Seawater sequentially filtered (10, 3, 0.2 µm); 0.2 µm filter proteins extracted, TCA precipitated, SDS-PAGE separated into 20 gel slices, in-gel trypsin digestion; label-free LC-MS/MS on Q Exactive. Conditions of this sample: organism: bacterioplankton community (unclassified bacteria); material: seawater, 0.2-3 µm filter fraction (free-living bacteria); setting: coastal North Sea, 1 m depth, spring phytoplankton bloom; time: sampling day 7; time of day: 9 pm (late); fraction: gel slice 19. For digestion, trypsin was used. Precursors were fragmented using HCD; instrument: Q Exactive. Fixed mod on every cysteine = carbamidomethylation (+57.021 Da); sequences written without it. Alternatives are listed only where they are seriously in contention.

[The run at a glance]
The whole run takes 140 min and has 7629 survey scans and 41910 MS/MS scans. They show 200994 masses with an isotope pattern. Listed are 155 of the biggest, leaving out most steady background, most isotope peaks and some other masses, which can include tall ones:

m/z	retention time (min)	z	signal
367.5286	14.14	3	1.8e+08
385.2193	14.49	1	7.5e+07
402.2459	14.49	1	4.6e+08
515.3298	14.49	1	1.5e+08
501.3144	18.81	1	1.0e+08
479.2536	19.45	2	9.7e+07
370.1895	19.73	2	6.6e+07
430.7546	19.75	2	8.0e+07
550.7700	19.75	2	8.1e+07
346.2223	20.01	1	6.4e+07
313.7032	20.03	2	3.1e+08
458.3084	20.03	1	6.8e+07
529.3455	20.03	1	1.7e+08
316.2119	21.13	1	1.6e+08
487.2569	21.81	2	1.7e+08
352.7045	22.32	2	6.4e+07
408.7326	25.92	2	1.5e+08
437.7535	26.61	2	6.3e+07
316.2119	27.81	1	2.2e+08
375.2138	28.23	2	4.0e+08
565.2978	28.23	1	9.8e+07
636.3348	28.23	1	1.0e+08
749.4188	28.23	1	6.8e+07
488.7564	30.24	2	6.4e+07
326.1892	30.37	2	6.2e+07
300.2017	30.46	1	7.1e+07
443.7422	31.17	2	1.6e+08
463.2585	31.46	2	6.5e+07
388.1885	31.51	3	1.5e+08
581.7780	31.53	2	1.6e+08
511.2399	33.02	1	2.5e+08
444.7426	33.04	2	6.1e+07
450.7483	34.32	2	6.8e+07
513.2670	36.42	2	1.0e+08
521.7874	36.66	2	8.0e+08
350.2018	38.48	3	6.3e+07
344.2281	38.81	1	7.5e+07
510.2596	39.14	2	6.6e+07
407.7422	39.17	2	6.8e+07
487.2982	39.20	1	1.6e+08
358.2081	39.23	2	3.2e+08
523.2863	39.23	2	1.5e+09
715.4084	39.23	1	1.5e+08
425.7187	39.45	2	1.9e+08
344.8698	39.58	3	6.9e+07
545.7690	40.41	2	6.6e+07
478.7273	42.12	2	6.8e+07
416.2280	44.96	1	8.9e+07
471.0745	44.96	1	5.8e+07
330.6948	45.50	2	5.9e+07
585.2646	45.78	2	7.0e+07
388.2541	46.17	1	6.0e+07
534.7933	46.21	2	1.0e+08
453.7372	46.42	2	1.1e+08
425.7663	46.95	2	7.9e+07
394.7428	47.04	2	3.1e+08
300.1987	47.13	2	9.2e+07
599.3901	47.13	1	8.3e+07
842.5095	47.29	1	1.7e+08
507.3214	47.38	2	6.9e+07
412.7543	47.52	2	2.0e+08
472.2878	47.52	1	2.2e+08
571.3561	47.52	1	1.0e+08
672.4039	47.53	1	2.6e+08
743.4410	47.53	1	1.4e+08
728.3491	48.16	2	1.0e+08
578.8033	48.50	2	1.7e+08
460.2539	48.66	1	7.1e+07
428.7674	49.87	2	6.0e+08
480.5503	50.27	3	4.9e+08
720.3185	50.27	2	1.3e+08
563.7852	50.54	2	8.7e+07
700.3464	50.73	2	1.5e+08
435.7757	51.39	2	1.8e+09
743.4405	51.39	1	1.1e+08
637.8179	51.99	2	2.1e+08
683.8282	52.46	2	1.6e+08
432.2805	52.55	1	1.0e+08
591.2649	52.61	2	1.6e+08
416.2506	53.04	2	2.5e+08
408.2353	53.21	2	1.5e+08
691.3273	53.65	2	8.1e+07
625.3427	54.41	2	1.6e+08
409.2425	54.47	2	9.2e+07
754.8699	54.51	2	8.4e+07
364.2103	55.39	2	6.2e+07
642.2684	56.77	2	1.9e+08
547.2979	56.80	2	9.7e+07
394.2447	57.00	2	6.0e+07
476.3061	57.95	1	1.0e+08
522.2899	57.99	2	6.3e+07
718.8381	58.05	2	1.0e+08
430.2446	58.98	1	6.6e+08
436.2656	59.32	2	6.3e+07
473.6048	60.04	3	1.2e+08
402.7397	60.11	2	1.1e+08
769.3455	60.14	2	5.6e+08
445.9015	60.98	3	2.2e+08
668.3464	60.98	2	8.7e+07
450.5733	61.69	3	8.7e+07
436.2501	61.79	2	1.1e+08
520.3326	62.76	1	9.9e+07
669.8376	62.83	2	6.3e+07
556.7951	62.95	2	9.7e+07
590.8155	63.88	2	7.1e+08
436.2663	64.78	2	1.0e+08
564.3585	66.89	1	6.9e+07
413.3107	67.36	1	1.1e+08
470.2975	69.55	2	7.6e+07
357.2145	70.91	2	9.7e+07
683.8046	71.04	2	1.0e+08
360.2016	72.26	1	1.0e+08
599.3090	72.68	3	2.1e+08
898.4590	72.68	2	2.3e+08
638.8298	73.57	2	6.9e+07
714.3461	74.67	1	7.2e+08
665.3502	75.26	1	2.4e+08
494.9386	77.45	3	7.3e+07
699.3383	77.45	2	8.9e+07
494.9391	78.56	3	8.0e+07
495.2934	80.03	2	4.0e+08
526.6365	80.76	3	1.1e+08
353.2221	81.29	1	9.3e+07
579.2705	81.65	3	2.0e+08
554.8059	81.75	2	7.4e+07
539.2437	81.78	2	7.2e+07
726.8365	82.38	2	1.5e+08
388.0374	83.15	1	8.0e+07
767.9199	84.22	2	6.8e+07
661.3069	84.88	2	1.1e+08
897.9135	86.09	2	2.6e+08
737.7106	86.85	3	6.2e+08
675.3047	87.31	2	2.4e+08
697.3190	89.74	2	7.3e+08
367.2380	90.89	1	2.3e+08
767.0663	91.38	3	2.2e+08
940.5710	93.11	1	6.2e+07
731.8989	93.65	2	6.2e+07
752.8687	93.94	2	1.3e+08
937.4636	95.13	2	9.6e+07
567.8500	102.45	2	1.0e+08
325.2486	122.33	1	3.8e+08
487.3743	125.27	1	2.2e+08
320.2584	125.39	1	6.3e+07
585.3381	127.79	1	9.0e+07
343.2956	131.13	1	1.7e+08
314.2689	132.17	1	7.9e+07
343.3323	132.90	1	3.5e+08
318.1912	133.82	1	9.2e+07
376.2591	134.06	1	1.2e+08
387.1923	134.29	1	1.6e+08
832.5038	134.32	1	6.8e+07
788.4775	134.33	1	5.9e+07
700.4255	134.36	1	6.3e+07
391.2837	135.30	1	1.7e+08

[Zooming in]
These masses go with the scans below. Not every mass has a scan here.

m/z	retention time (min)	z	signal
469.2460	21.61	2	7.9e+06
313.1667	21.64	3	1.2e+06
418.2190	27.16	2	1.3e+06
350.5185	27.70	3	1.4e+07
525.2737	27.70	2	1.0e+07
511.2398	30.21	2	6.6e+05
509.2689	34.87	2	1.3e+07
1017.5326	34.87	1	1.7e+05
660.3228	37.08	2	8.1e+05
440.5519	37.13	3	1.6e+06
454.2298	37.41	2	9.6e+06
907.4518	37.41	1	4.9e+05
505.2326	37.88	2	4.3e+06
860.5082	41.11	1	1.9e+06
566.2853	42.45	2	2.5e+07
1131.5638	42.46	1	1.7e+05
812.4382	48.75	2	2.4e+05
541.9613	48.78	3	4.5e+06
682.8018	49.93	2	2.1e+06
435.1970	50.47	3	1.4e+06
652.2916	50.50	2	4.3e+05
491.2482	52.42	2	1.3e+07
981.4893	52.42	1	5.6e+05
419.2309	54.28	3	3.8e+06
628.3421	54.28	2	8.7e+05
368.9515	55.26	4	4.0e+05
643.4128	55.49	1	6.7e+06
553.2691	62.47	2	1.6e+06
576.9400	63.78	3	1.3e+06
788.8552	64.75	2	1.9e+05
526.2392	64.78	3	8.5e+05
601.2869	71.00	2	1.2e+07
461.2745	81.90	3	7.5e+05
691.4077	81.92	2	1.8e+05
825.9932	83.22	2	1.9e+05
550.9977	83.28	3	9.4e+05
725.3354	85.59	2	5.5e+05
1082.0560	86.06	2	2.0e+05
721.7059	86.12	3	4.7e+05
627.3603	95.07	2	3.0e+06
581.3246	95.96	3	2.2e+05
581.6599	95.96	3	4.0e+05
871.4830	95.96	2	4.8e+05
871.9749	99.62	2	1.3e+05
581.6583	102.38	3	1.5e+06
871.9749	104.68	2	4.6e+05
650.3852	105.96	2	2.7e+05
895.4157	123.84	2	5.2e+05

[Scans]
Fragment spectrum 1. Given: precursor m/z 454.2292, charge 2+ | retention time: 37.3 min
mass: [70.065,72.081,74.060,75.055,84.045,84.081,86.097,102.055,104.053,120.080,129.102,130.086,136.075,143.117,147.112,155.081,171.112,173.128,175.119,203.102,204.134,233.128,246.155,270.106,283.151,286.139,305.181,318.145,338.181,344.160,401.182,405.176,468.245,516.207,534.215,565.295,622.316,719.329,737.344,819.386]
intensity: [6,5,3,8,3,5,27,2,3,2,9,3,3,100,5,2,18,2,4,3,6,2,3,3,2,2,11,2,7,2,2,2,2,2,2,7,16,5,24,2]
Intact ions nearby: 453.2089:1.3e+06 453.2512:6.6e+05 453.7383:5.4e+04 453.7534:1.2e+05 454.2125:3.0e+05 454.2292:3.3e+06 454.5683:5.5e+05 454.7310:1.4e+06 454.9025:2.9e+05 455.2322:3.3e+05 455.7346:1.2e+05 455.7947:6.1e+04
Identified fragments:
* 147.112 = y1 +K
* 204.134 = y2 +G
* 305.181 = y3 +T
* 468.245 = y4 +Y
* 565.295 = y5 +P
* 283.151 = y5++
* 622.316 = y6 +G
* 737.344 = y7 +D
* 171.112 = b2 +GI
* 286.139 = b3 +D
* 129.102 = y1-H2O
* 130.086 = y1-NH3
* 719.329 = y7-H2O
* 143.117 = a2
* 155.081 = int. GP
* 270.106 = int. DGP
* 318.145 = int. GPY
* 70.065 = imm. P
* 74.060 = imm. T
* 84.081 = imm. K-NH3
* 86.097 = imm. L/I
* 136.075 = imm. Y
Sequences that fit:
1) GIDGPYTGK, probability 99%

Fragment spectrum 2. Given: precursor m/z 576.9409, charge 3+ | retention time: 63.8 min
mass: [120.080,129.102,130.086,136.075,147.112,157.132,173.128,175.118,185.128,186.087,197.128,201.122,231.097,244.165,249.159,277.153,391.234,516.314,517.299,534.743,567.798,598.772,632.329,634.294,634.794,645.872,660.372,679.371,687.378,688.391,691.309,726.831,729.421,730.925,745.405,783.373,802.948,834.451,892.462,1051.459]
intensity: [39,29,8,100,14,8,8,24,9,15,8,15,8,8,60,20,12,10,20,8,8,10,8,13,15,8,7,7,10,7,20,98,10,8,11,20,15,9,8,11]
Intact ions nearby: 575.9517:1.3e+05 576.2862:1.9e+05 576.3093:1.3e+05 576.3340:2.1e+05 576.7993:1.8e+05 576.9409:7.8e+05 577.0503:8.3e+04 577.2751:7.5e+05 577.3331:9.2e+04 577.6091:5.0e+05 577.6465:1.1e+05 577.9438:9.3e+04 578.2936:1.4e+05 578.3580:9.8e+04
Identified fragments:
* 175.118 = y1 +R
* 517.299 = y3 +WR
* 632.329 = y4 +D
* 534.743 = y8++
* 598.772 = y9++ +Q
* 634.294 = y10++ +A
* 691.309 = y11++ +N
* 726.831 = y12++ +A
* 783.373 = y13++ +L
* 277.153 = b2 +YL
* 1051.459 = y8-NH3
* 249.159 = a2
* 157.132 = int. LA-CO
* 185.128 = int. LA
* 186.087 = int. AN
* 136.075 = imm. Y
* 634.794 = y10++ iso1
Sequences that fit:
1) YLANAQASYDDWRR, probability 99%

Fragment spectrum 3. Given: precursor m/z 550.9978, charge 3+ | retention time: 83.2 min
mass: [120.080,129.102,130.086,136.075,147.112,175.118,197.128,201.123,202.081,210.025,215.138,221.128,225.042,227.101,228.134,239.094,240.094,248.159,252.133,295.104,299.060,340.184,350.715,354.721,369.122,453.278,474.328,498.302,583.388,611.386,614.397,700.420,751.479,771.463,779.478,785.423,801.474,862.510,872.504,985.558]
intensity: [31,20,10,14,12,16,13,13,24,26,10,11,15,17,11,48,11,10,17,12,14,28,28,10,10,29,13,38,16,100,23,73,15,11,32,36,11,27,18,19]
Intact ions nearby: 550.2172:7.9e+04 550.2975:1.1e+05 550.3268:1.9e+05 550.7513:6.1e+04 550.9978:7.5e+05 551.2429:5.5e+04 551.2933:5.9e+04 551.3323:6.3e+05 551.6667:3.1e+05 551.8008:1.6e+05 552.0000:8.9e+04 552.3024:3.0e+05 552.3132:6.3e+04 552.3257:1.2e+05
Identified fragments:
* 147.112 = y1 +K
* 248.159 = y2 +T
* 474.328 = y4 +LI
* 700.420 = y6 +PE
* 350.715 = y6++
* 771.463 = y7 +A
* 872.504 = y8 +T
* 498.302 = b4
* 611.386 = b5 +L
* 354.721 = b6++ +P
* 779.478 = b7 +A
* 129.102 = y1-H2O
* 130.086 = y1-NH3
* 862.510 = b8-H2O
* 583.388 = a5
* 751.479 = a7
* 197.128 = int. IT-H2O
* 215.138 = int. IT
* 227.101 = int. PE
* 340.184 = int. ELP
Sequences that fit:
1) IRVELPATAPELITK, probability 99%

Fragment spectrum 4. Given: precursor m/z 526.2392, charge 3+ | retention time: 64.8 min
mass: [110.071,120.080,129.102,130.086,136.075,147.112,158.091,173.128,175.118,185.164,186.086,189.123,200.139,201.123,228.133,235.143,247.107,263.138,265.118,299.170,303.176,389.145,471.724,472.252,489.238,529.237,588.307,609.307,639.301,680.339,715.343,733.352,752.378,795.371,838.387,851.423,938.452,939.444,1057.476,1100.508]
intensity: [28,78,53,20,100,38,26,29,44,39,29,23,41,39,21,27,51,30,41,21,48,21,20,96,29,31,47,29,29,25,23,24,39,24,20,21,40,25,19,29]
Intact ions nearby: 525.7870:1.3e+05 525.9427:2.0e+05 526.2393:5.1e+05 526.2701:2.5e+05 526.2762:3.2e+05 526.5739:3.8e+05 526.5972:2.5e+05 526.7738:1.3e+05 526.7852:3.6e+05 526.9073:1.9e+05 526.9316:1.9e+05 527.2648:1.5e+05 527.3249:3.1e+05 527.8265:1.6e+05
Identified fragments:
* 175.118 = y1 +R
* 472.252 = y4 +PAE
* 609.307 = y5 +H
* 680.339 = y6 +A
* 795.371 = y7 +D
* 471.724 = y8++ +F
* 1057.476 = y9 +D
* 529.237 = y9++
* 158.091 = y1-NH3
* 389.145 = b3-H2O
* 265.118 = a2
* 200.139 = int. NI-CO
* 228.133 = int. NI
* 110.071 = imm. H
* 120.080 = imm. F
* 136.075 = imm. Y
Sequences that fit:
1) EYNIDFDAHPAER, probability 99%

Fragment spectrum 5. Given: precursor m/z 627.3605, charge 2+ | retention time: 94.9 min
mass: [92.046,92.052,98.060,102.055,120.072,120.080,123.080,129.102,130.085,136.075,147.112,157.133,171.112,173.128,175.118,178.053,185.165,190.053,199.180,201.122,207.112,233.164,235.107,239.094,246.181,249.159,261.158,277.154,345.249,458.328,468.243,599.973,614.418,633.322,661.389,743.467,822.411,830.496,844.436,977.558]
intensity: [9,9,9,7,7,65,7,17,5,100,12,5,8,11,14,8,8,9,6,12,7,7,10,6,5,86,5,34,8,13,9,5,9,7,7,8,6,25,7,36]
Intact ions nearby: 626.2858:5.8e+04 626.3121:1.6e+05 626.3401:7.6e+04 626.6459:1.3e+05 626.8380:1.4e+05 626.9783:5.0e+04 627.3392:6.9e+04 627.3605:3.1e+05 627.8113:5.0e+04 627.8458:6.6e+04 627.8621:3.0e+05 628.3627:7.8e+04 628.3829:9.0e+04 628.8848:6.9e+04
Identified fragments:
* 147.112 = y1 +K
* 246.181 = y2 +V
* 345.249 = y3 +V
* 458.328 = y4 +L
* 614.418 = y6 +GV
* 743.467 = y7 +E
* 830.496 = y8 +S
* 977.558 = y9 +F
* 277.154 = b2 +YL
* 129.102 = y1-H2O
* 130.085 = y1-NH3
* 249.159 = a2
* 207.112 = int. FS-CO
* 233.164 = int. LF-CO
* 235.107 = int. FS
* 261.158 = int. LF
* 102.055 = imm. E
* 120.080 = imm. F
* 136.075 = imm. Y
Sequences that fit:
1) YLFSEGVLVVK, probability 99%

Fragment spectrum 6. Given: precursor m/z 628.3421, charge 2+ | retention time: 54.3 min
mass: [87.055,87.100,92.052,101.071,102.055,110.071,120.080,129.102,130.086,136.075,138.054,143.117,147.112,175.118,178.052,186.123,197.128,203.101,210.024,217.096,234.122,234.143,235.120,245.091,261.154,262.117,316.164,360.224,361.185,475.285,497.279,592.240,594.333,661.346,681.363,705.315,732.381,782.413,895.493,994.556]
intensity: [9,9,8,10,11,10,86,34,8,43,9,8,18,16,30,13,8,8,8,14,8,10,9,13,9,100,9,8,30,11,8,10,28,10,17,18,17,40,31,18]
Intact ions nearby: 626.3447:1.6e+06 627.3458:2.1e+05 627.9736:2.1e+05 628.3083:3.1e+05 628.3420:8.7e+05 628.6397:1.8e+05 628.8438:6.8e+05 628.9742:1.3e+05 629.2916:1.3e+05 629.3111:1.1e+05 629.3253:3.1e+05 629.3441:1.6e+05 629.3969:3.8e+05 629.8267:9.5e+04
Identified fragments:
* 147.112 = y1 +K
* 261.154 = y2 +N
* 360.224 = y3 +V
* 497.279 = y4 +H
* 594.333 = y5 +P
* 681.363 = y6 +S
* 782.413 = y7 +T
* 895.493 = y8 +L
* 994.556 = y9 +V
* 262.117 = b2 +FN
* 361.185 = b3 +V
* 129.102 = y1-H2O
* 130.086 = y1-NH3
* 245.091 = b2-NH3
* 234.122 = a2
* 87.055 = imm. N
* 110.071 = imm. H
* 120.080 = imm. F
Sequences that fit:
1) FNVLTSPHVNK, probability 99%

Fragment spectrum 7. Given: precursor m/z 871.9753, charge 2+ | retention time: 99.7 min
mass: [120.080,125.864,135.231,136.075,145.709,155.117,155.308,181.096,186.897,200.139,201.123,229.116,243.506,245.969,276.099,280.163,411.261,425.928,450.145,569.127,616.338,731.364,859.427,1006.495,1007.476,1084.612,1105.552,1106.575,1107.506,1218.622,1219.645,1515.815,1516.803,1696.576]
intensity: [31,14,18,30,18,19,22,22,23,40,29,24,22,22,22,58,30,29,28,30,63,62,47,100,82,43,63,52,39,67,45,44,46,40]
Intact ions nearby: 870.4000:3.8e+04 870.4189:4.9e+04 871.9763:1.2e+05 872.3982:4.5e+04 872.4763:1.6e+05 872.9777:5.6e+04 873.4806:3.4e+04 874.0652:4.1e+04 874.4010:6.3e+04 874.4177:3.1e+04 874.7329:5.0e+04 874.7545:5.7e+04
Identified fragments:
* 616.338 = y6
* 731.364 = y7 +N(+0.98)
* 859.427 = y8 +Q
* 1006.495 = y9 +F
* 1105.552 = y10 +V
* 1515.815 = y14
* 200.139 = a2
* 411.261 = int. IPTV
* 120.080 = imm. F
Sequences that fit:
1) NIPTVLVFQN(+0.98)GEVVGR, probability 90%

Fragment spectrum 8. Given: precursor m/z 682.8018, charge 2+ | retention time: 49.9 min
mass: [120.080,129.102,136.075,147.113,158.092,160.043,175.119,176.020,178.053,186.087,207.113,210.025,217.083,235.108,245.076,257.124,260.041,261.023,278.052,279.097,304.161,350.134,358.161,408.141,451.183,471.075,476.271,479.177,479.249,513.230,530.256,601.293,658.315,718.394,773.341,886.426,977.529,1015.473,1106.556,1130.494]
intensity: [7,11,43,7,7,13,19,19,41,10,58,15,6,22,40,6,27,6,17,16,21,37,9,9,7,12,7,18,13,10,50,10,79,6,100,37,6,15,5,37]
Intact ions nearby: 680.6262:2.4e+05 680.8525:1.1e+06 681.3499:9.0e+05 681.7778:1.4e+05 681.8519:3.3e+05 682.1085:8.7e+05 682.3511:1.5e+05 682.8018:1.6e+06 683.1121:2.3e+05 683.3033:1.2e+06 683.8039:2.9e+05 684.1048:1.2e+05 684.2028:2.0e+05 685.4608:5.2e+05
Identified fragments:
* 175.119 = y1 +R
* 304.161 = y2 +E
* 530.256 = y4 +PE
* 601.293 = y5 +A
* 658.315 = y6 +G
* 773.341 = y7 +D
* 886.426 = y8 +I
* 1015.473 = y9 +E
* 1130.494 = y10 +D
* 235.108 = b2 +AY
* 350.134 = b3 +D
* 479.177 = b4 +E
* 158.092 = y1-NH3
* 513.230 = y4-NH3
* 207.113 = a2
* 451.183 = a4
* 217.083 = int. DE-CO
* 245.076 = int. DE
* 279.097 = int. YD
* 358.161 = int. DEI
* 408.141 = int. YDE
* 136.075 = imm. Y
Sequences that fit:
1) AYDEIDGAPEER, probability 99%

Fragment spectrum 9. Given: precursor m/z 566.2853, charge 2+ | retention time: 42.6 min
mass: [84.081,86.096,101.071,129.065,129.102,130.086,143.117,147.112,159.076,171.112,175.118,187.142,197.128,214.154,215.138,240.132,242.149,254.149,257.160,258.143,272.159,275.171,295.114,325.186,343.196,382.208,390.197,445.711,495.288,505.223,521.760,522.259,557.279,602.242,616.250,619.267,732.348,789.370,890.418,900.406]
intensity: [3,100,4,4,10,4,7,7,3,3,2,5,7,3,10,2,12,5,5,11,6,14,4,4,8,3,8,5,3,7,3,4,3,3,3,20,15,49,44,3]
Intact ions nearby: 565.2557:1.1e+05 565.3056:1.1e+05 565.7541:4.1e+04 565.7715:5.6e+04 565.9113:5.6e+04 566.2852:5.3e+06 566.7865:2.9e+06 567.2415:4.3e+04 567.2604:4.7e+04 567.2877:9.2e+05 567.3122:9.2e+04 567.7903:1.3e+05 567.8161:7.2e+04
Identified fragments:
* 147.112 = y1 +K
* 275.171 = y2 +Q
* 390.197 = y3 +D
* 505.223 = y4 +D
* 619.267 = y5 +N
* 732.348 = y6 +L
* 789.370 = y7 +G
* 890.418 = y8 +T
* 445.711 = y8++
* 129.065 = b2 +AG
* 242.149 = b3 +L
* 343.196 = b4 +T
* 129.102 = y1-H2O
* 130.086 = y1-NH3
* 257.160 = y2-H2O
* 258.143 = y2-NH3
* 602.242 = y5-NH3
* 521.760 = y10-H2O++
* 325.186 = b4-H2O
* 382.208 = b5-H2O
* 495.288 = b6-H2O
* 101.071 = a2
* 214.154 = a3
* 557.279 = p-H2O++
* 143.117 = int. GL-CO
* 159.076 = int. TG
* 171.112 = int. GL
* 187.142 = int. LT-CO
* 197.128 = int. LT-H2O
* 215.138 = int. LT
* 254.149 = int. GLT-H2O
* 272.159 = int. GLT
* 84.081 = imm. K-NH3
* 86.096 = imm. L/I
* 522.259 = y10-H2O++ iso1
Sequences that fit:
1) AGLTGLNDDQK, probability 99%

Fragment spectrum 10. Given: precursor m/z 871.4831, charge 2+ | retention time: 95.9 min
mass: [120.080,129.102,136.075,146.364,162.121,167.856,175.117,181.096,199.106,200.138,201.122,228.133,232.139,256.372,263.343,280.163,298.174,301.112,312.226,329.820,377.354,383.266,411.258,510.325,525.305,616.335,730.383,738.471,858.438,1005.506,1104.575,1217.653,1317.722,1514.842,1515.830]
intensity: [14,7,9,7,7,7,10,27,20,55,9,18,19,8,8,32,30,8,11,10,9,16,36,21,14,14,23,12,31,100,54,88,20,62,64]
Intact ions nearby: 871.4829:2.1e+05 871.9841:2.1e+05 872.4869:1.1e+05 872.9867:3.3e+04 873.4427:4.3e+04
Compared with scan 7, this peptide measures about 0.98 Da lighter. The peaks in common include that scan's y6. Shifted by that mass: that scan's y7 to 730.383, y8 to 858.438, y9 to 1005.506, y10 to 1104.575, y14 to 1514.842.
Identified fragments:
* 175.117 = y1 +R
* 232.139 = y2 +G
* 616.335 = y6
* 730.383 = y7 +N
* 858.438 = y8 +Q
* 1005.506 = y9 +F
* 1104.575 = y10 +V
* 1217.653 = y11 +L
* 1514.842 = y14 +PTV
* 228.133 = b2 +NI
* 525.305 = b5 +PTV
* 200.138 = a2
* 181.096 = int. PT-H2O
* 199.106 = int. PT
* 201.122 = int. TV
* 280.163 = int. PTV-H2O
* 298.174 = int. PTV
* 301.112 = int. NGE
* 312.226 = int. VLV
* 411.258 = int. IPTV
* 510.325 = int. PTVLV
* 120.080 = imm. F
Sequences that fit:
1) NIPTVLVFQNGEVVGR, probability 99%

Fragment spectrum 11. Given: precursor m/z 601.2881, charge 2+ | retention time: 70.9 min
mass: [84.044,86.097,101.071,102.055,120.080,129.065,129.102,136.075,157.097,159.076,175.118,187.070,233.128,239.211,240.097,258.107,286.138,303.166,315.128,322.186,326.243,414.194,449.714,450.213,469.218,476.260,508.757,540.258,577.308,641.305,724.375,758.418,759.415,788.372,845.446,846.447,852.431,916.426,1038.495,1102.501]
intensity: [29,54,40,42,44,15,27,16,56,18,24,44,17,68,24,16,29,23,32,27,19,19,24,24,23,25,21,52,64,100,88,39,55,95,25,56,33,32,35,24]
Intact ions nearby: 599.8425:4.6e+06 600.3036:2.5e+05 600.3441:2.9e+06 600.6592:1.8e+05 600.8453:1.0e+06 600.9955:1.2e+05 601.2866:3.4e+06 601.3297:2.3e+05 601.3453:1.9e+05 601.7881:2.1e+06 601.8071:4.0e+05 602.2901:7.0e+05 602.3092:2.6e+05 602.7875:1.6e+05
Identified fragments:
* 175.118 = y1 +R
* 322.186 = y2 +F
* 469.218 = y3 +M(+15.99)
* 540.258 = y4 +A
* 641.305 = y5 +T
* 788.372 = y6 +F
* 916.426 = y7 +Q
* 1102.501 = y9 +GE
* 157.097 = b2 +VG
* 286.138 = b3 +E
* 414.194 = b4 +Q
* 476.260 = y4-CH4SO
* 577.308 = y5-CH4SO
* 724.375 = y6-CH4SO
* 852.431 = y7-CH4SO
* 449.714 = y7-H2O++
* 1038.495 = y9-CH4SO
* 129.102 = a2
* 315.128 = int. GEQ
* 84.044 = imm. E-H2O
* 101.071 = imm. Q
* 102.055 = imm. E
* 120.080 = imm. F
* 450.213 = y7-H2O++ iso1
Sequences that fit:
1) VGEQFTAM(+15.99)FR, probability 99%

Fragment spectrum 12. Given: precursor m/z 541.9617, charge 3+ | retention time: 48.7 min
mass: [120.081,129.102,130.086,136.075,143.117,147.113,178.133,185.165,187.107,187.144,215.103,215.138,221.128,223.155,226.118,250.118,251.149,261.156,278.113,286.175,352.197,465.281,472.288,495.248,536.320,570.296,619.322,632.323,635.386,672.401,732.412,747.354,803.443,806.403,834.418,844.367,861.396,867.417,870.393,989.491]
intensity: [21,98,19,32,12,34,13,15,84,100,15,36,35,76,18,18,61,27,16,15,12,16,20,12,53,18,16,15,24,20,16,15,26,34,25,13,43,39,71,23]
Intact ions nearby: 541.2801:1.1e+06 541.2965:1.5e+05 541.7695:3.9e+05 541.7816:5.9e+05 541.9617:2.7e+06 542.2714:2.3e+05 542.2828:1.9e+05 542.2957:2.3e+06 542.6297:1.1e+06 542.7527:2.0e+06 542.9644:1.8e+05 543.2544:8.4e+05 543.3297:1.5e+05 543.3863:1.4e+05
Identified fragments:
* 147.113 = y1 +K
* 261.156 = y2 +N
* 632.323 = y5 +EEL
* 747.354 = y6 +D
* 861.396 = y7 +N
* 989.491 = y8 +K
* 495.248 = y8++
* 251.149 = b2 +HI
* 352.197 = b3 +T
* 465.281 = b4 +L
* 536.320 = b5 +A
* 635.386 = b6 +V
* 129.102 = y1-H2O
* 130.086 = y1-NH3
* 844.367 = y7-NH3
* 223.155 = a2
* 286.175 = int. TLA
Sequences that fit:
1) HITLAVKNDEELNK, probability 99%

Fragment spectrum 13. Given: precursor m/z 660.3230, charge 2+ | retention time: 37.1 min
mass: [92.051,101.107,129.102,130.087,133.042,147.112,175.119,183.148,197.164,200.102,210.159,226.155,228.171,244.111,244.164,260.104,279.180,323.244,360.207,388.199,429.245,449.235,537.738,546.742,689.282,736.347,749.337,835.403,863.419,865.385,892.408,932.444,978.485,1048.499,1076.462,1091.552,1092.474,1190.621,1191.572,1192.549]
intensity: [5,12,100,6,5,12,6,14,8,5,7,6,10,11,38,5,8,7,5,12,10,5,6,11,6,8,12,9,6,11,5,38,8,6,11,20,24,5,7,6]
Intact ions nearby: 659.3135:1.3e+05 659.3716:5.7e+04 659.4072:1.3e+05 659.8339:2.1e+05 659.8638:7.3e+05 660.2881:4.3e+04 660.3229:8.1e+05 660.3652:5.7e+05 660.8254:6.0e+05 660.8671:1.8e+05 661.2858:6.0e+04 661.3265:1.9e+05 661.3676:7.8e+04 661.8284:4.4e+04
Identified fragments:
* 147.112 = y1 +K
* 244.164 = y2 +P
* 429.245 = y4 +NA
* 835.403 = y8
* 932.444 = y9 +P
* 1092.474 = y10 +C
* 546.742 = y10++
* 228.171 = b2 +KV
* 388.199 = b3 +C
* 129.102 = y1-H2O
* 130.087 = y1-NH3
* 226.155 = y2-H2O
* 537.738 = y10-H2O++
* 210.159 = b2-H2O
* 101.107 = a1
* 360.207 = a3
* 260.104 = int. VC
* 133.042 = imm. C(cam)
Sequences that fit:
1) KVCPFSGDNAPK, probability 99%

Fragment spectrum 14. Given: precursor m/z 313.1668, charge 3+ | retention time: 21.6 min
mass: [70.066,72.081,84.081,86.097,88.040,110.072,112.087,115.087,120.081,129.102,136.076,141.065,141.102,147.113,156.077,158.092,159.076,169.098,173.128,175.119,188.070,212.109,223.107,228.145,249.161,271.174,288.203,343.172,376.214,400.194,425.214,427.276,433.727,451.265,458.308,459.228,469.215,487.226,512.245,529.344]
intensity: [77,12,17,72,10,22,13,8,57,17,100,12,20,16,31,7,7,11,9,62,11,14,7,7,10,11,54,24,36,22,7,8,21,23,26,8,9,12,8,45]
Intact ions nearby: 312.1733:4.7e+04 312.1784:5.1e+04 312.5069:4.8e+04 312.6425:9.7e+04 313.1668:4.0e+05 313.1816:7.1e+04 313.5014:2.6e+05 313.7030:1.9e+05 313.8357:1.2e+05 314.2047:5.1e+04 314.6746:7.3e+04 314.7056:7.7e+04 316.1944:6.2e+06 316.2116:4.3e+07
Identified fragments:
* 175.119 = y1 +R
* 288.203 = y2 +I
* 451.265 = y3 +Y
* 228.145 = b2 +RA
* 343.172 = b3 +D
* 400.194 = b4 +G
* 487.226 = b5 +S
* 158.092 = y1-NH3
* 271.174 = y2-NH3
* 469.215 = b5-H2O
* 459.228 = a5
* 86.097 = imm. L/I
* 88.040 = imm. D
* 112.087 = imm. R-NH3
* 136.076 = imm. Y
Sequences that fit:
1) RADGSYIR, probability 99%

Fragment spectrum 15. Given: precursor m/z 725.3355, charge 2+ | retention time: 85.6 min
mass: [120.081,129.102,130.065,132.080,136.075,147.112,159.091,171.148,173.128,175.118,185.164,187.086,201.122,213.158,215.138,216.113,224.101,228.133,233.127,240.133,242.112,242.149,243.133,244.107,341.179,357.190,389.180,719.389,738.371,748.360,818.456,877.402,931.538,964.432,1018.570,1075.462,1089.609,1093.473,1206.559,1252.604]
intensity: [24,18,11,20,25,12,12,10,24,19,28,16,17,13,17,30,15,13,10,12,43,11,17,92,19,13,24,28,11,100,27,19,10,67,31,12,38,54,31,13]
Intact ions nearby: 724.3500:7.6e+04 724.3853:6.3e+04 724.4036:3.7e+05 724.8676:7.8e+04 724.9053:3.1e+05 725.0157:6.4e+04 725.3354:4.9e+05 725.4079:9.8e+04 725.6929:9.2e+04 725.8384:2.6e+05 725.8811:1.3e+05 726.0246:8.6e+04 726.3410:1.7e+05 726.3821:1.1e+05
Identified fragments:
* 175.118 = y1 +R
* 748.360 = y6
* 877.402 = y7 +E
* 964.432 = y8 +S
* 1093.473 = y9 +E
* 1206.559 = y10 +L
* 244.107 = b2 +GW
* 357.190 = b3 +L
* 1075.462 = y9-H2O
* 216.113 = a2
* 215.138 = int. LE-CO
* 243.133 = int. LE
* 120.081 = imm. F
* 159.091 = imm. W
Sequences that fit:
1) GWLESEPEAFER, probability 99%

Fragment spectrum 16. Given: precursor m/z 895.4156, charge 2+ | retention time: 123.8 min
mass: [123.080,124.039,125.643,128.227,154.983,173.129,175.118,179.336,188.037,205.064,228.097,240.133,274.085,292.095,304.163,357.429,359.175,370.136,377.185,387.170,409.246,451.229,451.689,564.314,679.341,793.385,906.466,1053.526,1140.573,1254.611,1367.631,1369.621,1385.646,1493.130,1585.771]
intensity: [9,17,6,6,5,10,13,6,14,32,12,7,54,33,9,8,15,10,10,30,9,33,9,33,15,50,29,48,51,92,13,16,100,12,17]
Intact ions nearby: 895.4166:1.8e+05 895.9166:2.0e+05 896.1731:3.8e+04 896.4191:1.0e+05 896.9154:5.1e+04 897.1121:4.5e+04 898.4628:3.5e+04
Identified fragments:
* 175.118 = y1 +R
* 304.163 = y2 +E
* 451.229 = y3 +F
* 564.314 = y4 +I
* 679.341 = y5 +D
* 793.385 = y6 +N
* 906.466 = y7 +I
* 1053.526 = y8 +F
* 1140.573 = y9 +S
* 1254.611 = y10 +N
* 1385.646 = y11 +M
* 1585.771 = y13 +SI
* 205.064 = b2 +GM(+15.99)
* 292.095 = b3 +S
* 1367.631 = y11-H2O
* 228.097 = b3-CH4SO
* 274.085 = b3-H2O
* 387.170 = b4-H2O
* 359.175 = int. IMN
Sequences that fit:
1) GM(+15.99)SIMNSFINDIFER, probability 99%

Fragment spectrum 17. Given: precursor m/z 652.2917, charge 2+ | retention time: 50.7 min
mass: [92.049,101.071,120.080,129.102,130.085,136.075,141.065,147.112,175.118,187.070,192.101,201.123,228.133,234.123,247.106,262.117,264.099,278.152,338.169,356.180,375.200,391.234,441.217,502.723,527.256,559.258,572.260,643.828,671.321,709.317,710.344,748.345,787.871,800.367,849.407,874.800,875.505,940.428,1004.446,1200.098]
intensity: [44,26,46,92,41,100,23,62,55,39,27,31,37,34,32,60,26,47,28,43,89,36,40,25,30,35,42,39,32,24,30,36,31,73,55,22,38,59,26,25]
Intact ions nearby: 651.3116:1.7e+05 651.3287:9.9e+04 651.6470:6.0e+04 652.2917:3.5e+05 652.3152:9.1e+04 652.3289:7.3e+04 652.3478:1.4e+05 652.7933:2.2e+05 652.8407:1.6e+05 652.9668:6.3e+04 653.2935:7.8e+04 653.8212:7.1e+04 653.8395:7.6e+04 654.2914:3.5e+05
Identified fragments:
* 175.118 = y1 +R
* 441.217 = y3 +HE
* 572.260 = y4 +M
* 671.321 = y5 +V
* 800.367 = y6 +E
* 502.723 = y8++ +GM(+15.99)
* 559.258 = y9++ +L
* 187.070 = b2 +AD
* 940.428 = y8-CH4SO
* 527.256 = y9-CH4SO++
Sequences that fit:
1) ADLGM(+15.99)EVMHER, probability 99%

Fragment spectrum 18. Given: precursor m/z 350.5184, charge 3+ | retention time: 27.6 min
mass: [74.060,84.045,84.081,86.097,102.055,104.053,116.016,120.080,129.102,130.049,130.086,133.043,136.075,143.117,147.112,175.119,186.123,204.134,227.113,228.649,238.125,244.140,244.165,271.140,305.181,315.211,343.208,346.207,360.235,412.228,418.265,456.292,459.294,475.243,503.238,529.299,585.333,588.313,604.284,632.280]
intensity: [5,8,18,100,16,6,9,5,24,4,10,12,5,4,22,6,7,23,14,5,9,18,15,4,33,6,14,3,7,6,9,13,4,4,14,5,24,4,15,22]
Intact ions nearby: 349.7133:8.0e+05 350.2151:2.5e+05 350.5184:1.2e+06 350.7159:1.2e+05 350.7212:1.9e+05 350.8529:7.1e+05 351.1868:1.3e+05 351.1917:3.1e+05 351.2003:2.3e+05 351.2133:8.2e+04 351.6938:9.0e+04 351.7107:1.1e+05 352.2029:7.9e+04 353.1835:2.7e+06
Identified fragments:
* 147.112 = y1 +K
* 74.060 = y1++
* 204.134 = y2 +G
* 305.181 = y3 +T
* 418.265 = y4 +L
* 244.140 = b2 +SR
* 343.208 = b3 +V
* 503.238 = b4 +C
* 632.280 = b5 +E
* 129.102 = y1-H2O
* 130.086 = y1-NH3
* 186.123 = y2-H2O
* 529.299 = y5-H2O
* 227.113 = b2-NH3
* 315.211 = a3
* 475.243 = a4
* 604.284 = a5
* 84.045 = imm. E-H2O
* 84.081 = imm. K-NH3
* 86.097 = imm. L/I
* 102.055 = imm. E
* 133.043 = imm. C(cam)
Sequences that fit:
1) SRVCELTGK, probability 99%

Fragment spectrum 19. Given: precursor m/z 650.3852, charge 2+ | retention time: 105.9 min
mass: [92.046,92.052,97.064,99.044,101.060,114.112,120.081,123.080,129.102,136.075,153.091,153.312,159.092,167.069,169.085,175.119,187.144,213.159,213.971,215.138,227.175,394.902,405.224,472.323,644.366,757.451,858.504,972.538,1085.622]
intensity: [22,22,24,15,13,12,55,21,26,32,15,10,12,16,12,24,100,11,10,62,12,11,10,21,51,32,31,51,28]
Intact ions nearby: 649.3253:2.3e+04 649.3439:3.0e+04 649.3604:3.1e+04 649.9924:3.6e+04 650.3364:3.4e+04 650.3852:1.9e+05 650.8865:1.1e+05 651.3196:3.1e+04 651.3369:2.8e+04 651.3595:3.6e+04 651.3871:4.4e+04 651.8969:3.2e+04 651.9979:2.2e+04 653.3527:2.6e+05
Identified fragments:
* 175.119 = y1 +R
* 472.323 = y4 +AIL
* 644.366 = y6 +GD
* 757.451 = y7 +I
* 858.504 = y8 +T
* 972.538 = y9 +N
* 1085.622 = y10 +L
* 215.138 = b2 +TL
* 187.144 = a2
* 227.175 = int. LL
Sequences that fit:
1) TLLNTIGDAILR, probability 99%

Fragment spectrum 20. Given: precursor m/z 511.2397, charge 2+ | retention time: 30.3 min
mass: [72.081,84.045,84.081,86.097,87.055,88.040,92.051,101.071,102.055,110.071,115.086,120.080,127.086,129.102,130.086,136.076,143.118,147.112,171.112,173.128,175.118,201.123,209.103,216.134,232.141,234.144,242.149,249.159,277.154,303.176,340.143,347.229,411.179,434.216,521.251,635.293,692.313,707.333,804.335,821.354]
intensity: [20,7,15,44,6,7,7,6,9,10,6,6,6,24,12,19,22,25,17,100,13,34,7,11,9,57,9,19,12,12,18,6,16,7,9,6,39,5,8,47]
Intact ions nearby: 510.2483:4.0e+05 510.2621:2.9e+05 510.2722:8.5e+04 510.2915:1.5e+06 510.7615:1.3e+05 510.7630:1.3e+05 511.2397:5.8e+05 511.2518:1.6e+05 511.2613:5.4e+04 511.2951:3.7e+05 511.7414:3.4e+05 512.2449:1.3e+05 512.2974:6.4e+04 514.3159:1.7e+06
Identified fragments:
* 175.118 = y1 +R
* 232.141 = y2 +G
* 303.176 = y3 +A
* 434.216 = y4 +M
* 521.251 = y5 +S
* 635.293 = y6 +N
* 692.313 = y7 +G
* 821.354 = y8 +E
* 411.179 = y8++
* 201.123 = b2 +TV
* 804.335 = y8-NH3
* 173.128 = a2
* 72.081 = imm. V
* 84.045 = imm. E-H2O
* 87.055 = imm. N
* 102.055 = imm. E
Sequences that fit:
1) TVEGNSMAGR, probability 90%

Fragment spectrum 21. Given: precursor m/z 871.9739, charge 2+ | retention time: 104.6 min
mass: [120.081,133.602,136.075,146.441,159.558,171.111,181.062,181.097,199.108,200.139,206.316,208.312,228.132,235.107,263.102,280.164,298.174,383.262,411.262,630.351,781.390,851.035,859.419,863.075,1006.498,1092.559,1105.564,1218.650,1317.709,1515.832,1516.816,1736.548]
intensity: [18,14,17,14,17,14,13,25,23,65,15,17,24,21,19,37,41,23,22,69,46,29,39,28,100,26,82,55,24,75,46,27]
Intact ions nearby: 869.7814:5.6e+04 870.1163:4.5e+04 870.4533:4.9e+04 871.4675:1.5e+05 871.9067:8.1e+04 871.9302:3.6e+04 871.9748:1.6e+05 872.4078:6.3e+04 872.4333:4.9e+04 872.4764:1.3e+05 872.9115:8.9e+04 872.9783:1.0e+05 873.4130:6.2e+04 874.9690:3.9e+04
The same precursor as scan 7, but 5 min later. Recurring here: that scan's y8, y9, y10 and y14.
Identified fragments:
* 859.419 = y8
* 1006.498 = y9 +F
* 1105.564 = y10 +V
* 1218.650 = y11 +L
* 1317.709 = y12 +V
* 1515.832 = y14 +PT
* 228.132 = b2 +NI
* 200.139 = a2
* 171.111 = int. PT-CO
* 181.097 = int. PT-H2O
* 199.108 = int. PT
* 280.164 = int. PTV-H2O
* 298.174 = int. PTV
* 411.262 = int. IPTV
* 120.081 = imm. F
Sequences that fit:
1) NIPTVLVFQN(+0.98)GEVVGR, probability 65%
2) NIPTVLVFQ(+0.98)NGEVVGR, probability 20%
The doubt is over which residue is modified.

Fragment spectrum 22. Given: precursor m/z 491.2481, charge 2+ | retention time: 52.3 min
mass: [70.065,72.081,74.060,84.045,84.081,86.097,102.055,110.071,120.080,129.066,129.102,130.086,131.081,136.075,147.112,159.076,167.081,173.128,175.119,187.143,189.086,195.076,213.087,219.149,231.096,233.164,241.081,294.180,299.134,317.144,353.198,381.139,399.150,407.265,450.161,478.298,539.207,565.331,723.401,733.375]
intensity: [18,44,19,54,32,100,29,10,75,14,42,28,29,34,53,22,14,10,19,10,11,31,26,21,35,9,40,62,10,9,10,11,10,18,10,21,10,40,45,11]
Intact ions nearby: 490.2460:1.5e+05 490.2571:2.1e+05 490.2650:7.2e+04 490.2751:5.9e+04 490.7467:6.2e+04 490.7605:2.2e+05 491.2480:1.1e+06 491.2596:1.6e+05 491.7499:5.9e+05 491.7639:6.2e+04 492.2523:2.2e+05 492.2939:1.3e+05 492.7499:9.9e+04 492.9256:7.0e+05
Identified fragments:
* 147.112 = y1 +K
* 294.180 = y2 +F
* 407.265 = y3 +L
* 478.298 = y4 +A
* 565.331 = y5 +S
* 723.401 = y7 +GT
* 129.102 = y1-H2O
* 130.086 = y1-NH3
* 353.198 = y7-H2O++
* 241.081 = b2-H2O
* 399.150 = b4-H2O
* 102.055 = a1
* 231.096 = a2
* 131.081 = int. GT-CO
* 159.076 = int. GT
* 189.086 = int. TS
* 317.144 = int. GTSA
* 74.060 = imm. T
* 84.045 = imm. E-H2O
* 84.081 = imm. K-NH3
* 86.097 = imm. L/I
* 120.080 = imm. F
Sequences that fit:
1) EEGTSALFK, probability 99%

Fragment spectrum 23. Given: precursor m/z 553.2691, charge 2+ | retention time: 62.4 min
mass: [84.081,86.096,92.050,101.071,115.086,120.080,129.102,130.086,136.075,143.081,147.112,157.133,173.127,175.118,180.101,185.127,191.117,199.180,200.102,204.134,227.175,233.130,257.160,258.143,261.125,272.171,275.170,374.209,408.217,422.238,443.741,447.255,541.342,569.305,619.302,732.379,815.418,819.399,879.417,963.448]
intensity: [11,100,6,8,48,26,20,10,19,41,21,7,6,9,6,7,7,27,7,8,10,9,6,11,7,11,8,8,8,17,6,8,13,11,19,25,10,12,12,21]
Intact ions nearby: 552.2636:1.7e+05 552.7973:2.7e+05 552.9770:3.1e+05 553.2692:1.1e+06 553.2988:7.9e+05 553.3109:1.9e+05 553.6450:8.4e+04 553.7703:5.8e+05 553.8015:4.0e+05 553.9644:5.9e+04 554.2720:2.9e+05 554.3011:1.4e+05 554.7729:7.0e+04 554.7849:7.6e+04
Identified fragments:
* 147.112 = y1 +K
* 275.170 = y2 +Q
* 422.238 = y3 +F
* 569.305 = y4 +F
* 819.399 = y6 +SY
* 963.448 = y8 +GS
* 143.081 = b2 +AA
* 200.102 = b3 +G
* 129.102 = y1-H2O
* 130.086 = y1-NH3
* 257.160 = y2-H2O
* 258.143 = y2-NH3
* 115.086 = a2
* 84.081 = imm. K-NH3
* 101.071 = imm. Q
* 120.080 = imm. F
* 136.075 = imm. Y
Sequences that fit:
1) AAGSSYFFQK, probability 99%

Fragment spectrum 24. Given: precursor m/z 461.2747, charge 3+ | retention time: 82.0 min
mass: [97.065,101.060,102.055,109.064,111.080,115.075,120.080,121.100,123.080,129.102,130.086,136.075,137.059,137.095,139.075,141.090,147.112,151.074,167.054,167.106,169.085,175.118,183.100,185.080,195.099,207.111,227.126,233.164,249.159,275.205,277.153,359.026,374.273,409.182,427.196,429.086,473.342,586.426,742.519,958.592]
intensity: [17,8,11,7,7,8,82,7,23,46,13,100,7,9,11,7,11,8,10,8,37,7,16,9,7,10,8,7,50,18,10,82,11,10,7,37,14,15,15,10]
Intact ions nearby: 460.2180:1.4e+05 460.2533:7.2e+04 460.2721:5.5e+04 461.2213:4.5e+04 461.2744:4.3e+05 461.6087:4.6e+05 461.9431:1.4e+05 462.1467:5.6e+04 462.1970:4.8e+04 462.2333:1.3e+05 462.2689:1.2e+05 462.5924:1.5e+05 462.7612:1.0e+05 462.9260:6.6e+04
Relative to scan 5, the neutral mass is about 128.10 Da heavier. Recurring here: that scan's b2 and y1. Moved by the same mass: that scan's y2 to 374.273 (y3 here), y3 to 473.342 (y4 here), y4 to 586.426 (y5 here), y6 to 742.519 (y7 here), y8 to 958.592 (y9 here).
Identified fragments:
* 147.112 = y1 +K
* 275.205 = y2 +K
* 374.273 = y3 +V
* 473.342 = y4 +V
* 586.426 = y5 +L
* 742.519 = y7 +GV
* 958.592 = y9 +SE
* 277.153 = b2 +YL
* 129.102 = y1-H2O
* 130.086 = y1-NH3
* 249.159 = a2
* 102.055 = imm. E
* 120.080 = imm. F
* 136.075 = imm. Y
Sequences that fit:
1) YLFSEGVLVVKK, probability 99%

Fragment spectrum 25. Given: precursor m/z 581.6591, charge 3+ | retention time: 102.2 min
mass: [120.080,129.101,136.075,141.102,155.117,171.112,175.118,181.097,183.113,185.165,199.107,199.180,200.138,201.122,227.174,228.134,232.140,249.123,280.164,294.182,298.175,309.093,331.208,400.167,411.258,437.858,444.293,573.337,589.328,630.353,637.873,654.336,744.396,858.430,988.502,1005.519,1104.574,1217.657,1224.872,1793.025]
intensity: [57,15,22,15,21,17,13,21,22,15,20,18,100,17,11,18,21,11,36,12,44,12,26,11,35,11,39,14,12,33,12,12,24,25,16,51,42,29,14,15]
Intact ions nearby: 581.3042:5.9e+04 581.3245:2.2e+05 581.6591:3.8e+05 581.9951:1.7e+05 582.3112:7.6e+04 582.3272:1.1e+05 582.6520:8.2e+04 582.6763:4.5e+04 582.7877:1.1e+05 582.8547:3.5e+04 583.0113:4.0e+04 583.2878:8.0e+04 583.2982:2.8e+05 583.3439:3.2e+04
Identified fragments:
* 175.118 = y1 +R
* 232.140 = y2 +G
* 331.208 = y3 +V
* 280.164 = y5++ +EV
* 858.430 = y8 +QNG
* 1005.519 = y9 +F
* 1104.574 = y10 +V
* 1217.657 = y11 +L
* 228.134 = b2 +NI
* 200.138 = a2
* 171.112 = int. PT-CO
* 181.097 = int. PT-H2O
* 183.113 = int. TV-H2O
* 199.107 = int. PT
* 201.122 = int. TV
* 298.175 = int. PTV
* 411.258 = int. IPTV
* 120.080 = imm. F
Sequences that fit:
1) NIPTVLVFQNGEVVGR via the M+1 peak, probability 98%

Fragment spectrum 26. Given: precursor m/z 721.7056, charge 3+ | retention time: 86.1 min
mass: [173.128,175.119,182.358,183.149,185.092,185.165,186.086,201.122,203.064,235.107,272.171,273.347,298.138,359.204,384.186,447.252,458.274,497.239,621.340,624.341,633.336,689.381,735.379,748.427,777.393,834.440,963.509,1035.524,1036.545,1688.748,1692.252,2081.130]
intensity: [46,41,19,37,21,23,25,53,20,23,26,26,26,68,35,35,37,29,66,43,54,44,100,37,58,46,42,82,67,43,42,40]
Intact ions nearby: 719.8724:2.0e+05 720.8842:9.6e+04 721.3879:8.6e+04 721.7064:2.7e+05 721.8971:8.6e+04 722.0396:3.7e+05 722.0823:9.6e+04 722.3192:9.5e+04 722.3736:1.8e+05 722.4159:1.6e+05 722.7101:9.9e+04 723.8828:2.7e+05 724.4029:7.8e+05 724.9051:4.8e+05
Identified fragments:
* 175.119 = y1 +R
* 272.171 = y2 +P
* 359.204 = y3 +S
* 458.274 = y4 +V
* 621.340 = y5 +Y
* 735.379 = y6 +N
* 834.440 = y7 +V
* 1035.524 = y9 +NS
* 201.122 = b2 +SL
* 298.138 = b3-NH3
* 384.186 = b4-H2O
* 173.128 = a2
* 185.092 = int. SP
Sequences that fit:
1) SLNSVGGVATEINSVNYVSPR, probability 90%

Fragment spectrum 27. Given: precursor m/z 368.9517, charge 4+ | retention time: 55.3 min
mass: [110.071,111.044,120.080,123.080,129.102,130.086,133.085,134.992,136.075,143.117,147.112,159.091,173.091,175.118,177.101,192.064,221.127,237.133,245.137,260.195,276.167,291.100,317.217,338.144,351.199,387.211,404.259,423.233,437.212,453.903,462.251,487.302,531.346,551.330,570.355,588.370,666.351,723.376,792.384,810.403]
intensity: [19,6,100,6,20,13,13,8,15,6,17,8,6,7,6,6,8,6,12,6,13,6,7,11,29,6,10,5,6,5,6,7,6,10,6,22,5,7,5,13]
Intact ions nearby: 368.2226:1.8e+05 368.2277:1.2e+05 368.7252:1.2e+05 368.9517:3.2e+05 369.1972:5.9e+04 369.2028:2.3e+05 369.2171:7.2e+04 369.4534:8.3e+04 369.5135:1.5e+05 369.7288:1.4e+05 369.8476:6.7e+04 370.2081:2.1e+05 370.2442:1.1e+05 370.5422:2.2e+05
Identified fragments:
* 147.112 = y1 +K
* 404.259 = y3 +TR
* 551.330 = y4 +F
* 276.167 = y4++
* 666.351 = y5 +D
* 723.376 = y6 +G
* 810.403 = y7 +S
* 462.251 = y8++ +L
* 387.211 = y10+++ +HV
* 453.903 = y12+++ +AE
* 129.102 = y1-H2O
* 130.086 = y1-NH3
* 237.133 = int. HV
* 338.144 = int. AEH
* 437.212 = int. AEHV
* 110.071 = imm. H
* 120.080 = imm. F
Sequences that fit:
1) IAEHVLSGDFTRK, probability 99%

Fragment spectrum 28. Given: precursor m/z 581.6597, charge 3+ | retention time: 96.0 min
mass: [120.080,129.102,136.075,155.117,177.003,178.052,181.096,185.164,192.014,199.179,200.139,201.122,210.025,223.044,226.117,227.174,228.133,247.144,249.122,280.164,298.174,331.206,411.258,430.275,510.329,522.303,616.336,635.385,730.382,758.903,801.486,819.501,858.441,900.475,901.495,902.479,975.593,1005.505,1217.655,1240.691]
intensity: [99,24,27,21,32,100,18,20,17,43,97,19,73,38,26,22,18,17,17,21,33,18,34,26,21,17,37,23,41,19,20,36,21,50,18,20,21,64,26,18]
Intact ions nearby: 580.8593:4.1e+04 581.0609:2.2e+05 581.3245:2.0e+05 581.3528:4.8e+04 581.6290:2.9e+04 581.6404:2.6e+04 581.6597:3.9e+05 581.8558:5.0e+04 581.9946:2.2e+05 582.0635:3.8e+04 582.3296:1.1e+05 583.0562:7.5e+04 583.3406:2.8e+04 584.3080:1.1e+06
Identified fragments:
* 331.206 = y3 +VGR
* 430.275 = y4 +V
* 280.164 = y5++ +E
* 616.336 = y6 +G
* 730.382 = y7 +N
* 858.441 = y8 +Q
* 1005.505 = y9 +F
* 1217.655 = y11 +LV
* 228.133 = b2 +NI
* 200.139 = a2
* 298.174 = int. PTV
* 411.258 = int. IPTV
* 510.329 = int. PTVLV
* 120.080 = imm. F
Sequences that fit:
1) NIPTVLVFQNGEVVGR via the M+1 peak, probability 99%

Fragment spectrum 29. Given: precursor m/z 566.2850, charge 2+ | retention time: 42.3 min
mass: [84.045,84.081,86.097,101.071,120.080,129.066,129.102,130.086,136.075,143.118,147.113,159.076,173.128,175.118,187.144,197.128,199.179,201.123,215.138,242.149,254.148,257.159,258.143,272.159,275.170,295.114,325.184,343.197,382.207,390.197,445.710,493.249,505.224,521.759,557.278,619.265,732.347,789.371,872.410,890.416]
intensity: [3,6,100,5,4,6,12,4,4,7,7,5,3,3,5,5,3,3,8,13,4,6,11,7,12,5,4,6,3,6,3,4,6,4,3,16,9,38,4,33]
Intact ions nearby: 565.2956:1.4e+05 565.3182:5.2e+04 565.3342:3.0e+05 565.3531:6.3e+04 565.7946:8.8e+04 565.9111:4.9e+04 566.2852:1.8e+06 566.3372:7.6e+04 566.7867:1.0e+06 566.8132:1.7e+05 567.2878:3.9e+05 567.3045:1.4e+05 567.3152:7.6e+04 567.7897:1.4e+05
The same precursor as scan 9 and at about the same time. The peaks in common include that scan's y2, y3, y4, y5, y6, y7, y8 and y8++.
Identified fragments:
* 147.113 = y1 +K
* 275.170 = y2 +Q
* 390.197 = y3 +D
* 505.224 = y4 +D
* 619.265 = y5 +N
* 732.347 = y6 +L
* 789.371 = y7 +G
* 890.416 = y8 +T
* 445.710 = y8++
* 129.066 = b2 +AG
* 242.149 = b3 +L
* 343.197 = b4 +T
* 129.102 = y1-H2O
* 130.086 = y1-NH3
* 257.159 = y2-H2O
* 258.143 = y2-NH3
* 872.410 = y8-H2O
* 493.249 = y9-H2O++
* 521.759 = y10-H2O++
* 325.184 = b4-H2O
* 382.207 = b5-H2O
* 101.071 = a2
* 557.278 = p-H2O++
* 159.076 = int. TG
* 187.144 = int. LT-CO
* 197.128 = int. LT-H2O
* 215.138 = int. LT
* 254.148 = int. GLT-H2O
* 272.159 = int. GLT
* 84.045 = imm. Q-NH3
* 84.081 = imm. K-NH3
* 86.097 = imm. L/I
Sequences that fit:
1) AGLTGLNDDQK, probability 99%

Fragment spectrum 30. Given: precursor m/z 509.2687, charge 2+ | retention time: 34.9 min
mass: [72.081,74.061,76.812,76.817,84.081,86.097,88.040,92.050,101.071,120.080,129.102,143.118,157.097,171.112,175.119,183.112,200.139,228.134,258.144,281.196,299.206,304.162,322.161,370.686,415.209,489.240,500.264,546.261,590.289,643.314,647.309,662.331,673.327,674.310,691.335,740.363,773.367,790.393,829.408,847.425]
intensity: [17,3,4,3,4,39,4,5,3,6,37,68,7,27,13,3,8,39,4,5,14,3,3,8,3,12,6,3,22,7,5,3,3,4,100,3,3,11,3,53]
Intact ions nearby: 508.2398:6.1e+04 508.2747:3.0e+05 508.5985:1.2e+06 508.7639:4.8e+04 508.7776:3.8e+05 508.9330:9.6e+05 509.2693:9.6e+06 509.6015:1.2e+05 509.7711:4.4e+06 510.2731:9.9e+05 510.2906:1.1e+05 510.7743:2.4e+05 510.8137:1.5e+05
Identified fragments:
* 175.119 = y1 +R
* 304.162 = y2 +E
* 489.240 = y4 +NA
* 590.289 = y5 +T
* 691.335 = y6 +T
* 847.425 = y8 +GV
* 171.112 = b2 +GL
* 228.134 = b3 +G
* 673.327 = y6-H2O
* 674.310 = y6-NH3
* 829.408 = y8-H2O
* 415.209 = y8-H2O++
* 143.118 = a2
* 200.139 = a3
* 500.264 = p-H2O++
* 129.102 = int. GV-CO
* 157.097 = int. GV
* 258.144 = int. GVT
* 72.081 = imm. V
* 74.061 = imm. T
* 86.097 = imm. L/I
Sequences that fit:
1) GLGVTTNAER, probability 99%

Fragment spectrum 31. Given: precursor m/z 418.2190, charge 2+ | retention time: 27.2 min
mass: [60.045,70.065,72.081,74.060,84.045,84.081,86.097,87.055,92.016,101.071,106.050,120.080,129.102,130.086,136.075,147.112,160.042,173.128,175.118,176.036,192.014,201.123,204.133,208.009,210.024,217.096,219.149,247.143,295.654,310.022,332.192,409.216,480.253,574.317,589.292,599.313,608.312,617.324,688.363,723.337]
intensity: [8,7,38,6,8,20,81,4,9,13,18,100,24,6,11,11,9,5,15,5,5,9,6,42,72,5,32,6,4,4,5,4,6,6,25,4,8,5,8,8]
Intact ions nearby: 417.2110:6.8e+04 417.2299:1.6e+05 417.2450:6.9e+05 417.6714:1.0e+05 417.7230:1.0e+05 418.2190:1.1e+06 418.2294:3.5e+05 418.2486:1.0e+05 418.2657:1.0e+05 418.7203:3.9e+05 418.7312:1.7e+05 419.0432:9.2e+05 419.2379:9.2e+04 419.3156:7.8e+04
Identified fragments:
* 147.112 = y1 +K
* 204.133 = y2 +G
* 332.192 = y3 +Q
* 589.292 = y5 +NE(+14.02)
* 688.363 = y6 +V
* 247.143 = b2 +FV
* 129.102 = y1-H2O
* 130.086 = y1-NH3
* 219.149 = a2
* 409.216 = p-H2O++
* 72.081 = imm. V
* 84.045 = imm. Q-NH3
* 84.081 = imm. K-NH3
* 87.055 = imm. N
* 101.071 = imm. Q
* 120.080 = imm. F
Sequences that fit:
1) FVNE(+14.02)QGK, probability 75%

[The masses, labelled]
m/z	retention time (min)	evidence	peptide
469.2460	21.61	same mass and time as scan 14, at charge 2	RADGSYIR
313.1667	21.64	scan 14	RADGSYIR
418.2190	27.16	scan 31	FVNE(+14.02)QGK (uncertain)
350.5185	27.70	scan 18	SRVCELTGK
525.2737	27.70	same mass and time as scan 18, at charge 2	SRVCELTGK
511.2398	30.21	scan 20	TVEGNSMAGR
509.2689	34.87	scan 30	GLGVTTNAER
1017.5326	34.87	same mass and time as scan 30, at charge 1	GLGVTTNAER
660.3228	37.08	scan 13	KVCPFSGDNAPK
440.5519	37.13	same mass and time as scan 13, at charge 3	KVCPFSGDNAPK
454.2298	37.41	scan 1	GIDGPYTGK
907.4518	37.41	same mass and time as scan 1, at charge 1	GIDGPYTGK
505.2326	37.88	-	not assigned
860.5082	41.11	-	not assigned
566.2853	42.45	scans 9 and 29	AGLTGLNDDQK
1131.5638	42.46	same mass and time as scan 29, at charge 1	AGLTGLNDDQK
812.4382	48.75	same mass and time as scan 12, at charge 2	HITLAVKNDEELNK
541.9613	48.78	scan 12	HITLAVKNDEELNK
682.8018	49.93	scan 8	AYDEIDGAPEER
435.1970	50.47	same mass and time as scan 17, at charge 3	ADLGM(+15.99)EVMHER
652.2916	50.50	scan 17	ADLGM(+15.99)EVMHER
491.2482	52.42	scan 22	EEGTSALFK
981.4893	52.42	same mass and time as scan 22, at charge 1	EEGTSALFK
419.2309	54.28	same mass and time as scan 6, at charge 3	FNVLTSPHVNK
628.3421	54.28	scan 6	FNVLTSPHVNK
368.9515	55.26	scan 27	IAEHVLSGDFTRK
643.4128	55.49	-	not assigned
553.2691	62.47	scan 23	AAGSSYFFQK
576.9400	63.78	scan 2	YLANAQASYDDWRR
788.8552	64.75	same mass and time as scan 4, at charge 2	EYNIDFDAHPAER
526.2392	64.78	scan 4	EYNIDFDAHPAER
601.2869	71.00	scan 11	VGEQFTAM(+15.99)FR
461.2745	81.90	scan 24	YLFSEGVLVVKK
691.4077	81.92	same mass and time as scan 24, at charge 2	YLFSEGVLVVKK
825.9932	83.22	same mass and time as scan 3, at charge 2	IRVELPATAPELITK
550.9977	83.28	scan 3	IRVELPATAPELITK
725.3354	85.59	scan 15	GWLESEPEAFER
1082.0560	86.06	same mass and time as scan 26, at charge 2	SLNSVGGVATEINSVNYVSPR
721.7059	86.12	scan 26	SLNSVGGVATEINSVNYVSPR
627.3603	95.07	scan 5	YLFSEGVLVVK
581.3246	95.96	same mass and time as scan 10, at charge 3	NIPTVLVFQNGEVVGR
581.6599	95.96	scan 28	NIPTVLVFQNGEVVGR via the M+1 peak
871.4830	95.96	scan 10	NIPTVLVFQNGEVVGR
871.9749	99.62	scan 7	NIPTVLVFQN(+0.98)GEVVGR
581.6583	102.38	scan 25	NIPTVLVFQNGEVVGR via the M+1 peak
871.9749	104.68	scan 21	NIPTVLVFQN(+0.98)GEVVGR (site uncertain)
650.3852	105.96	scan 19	TLLNTIGDAILR
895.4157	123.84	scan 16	GM(+15.99)SIMNSFINDIFER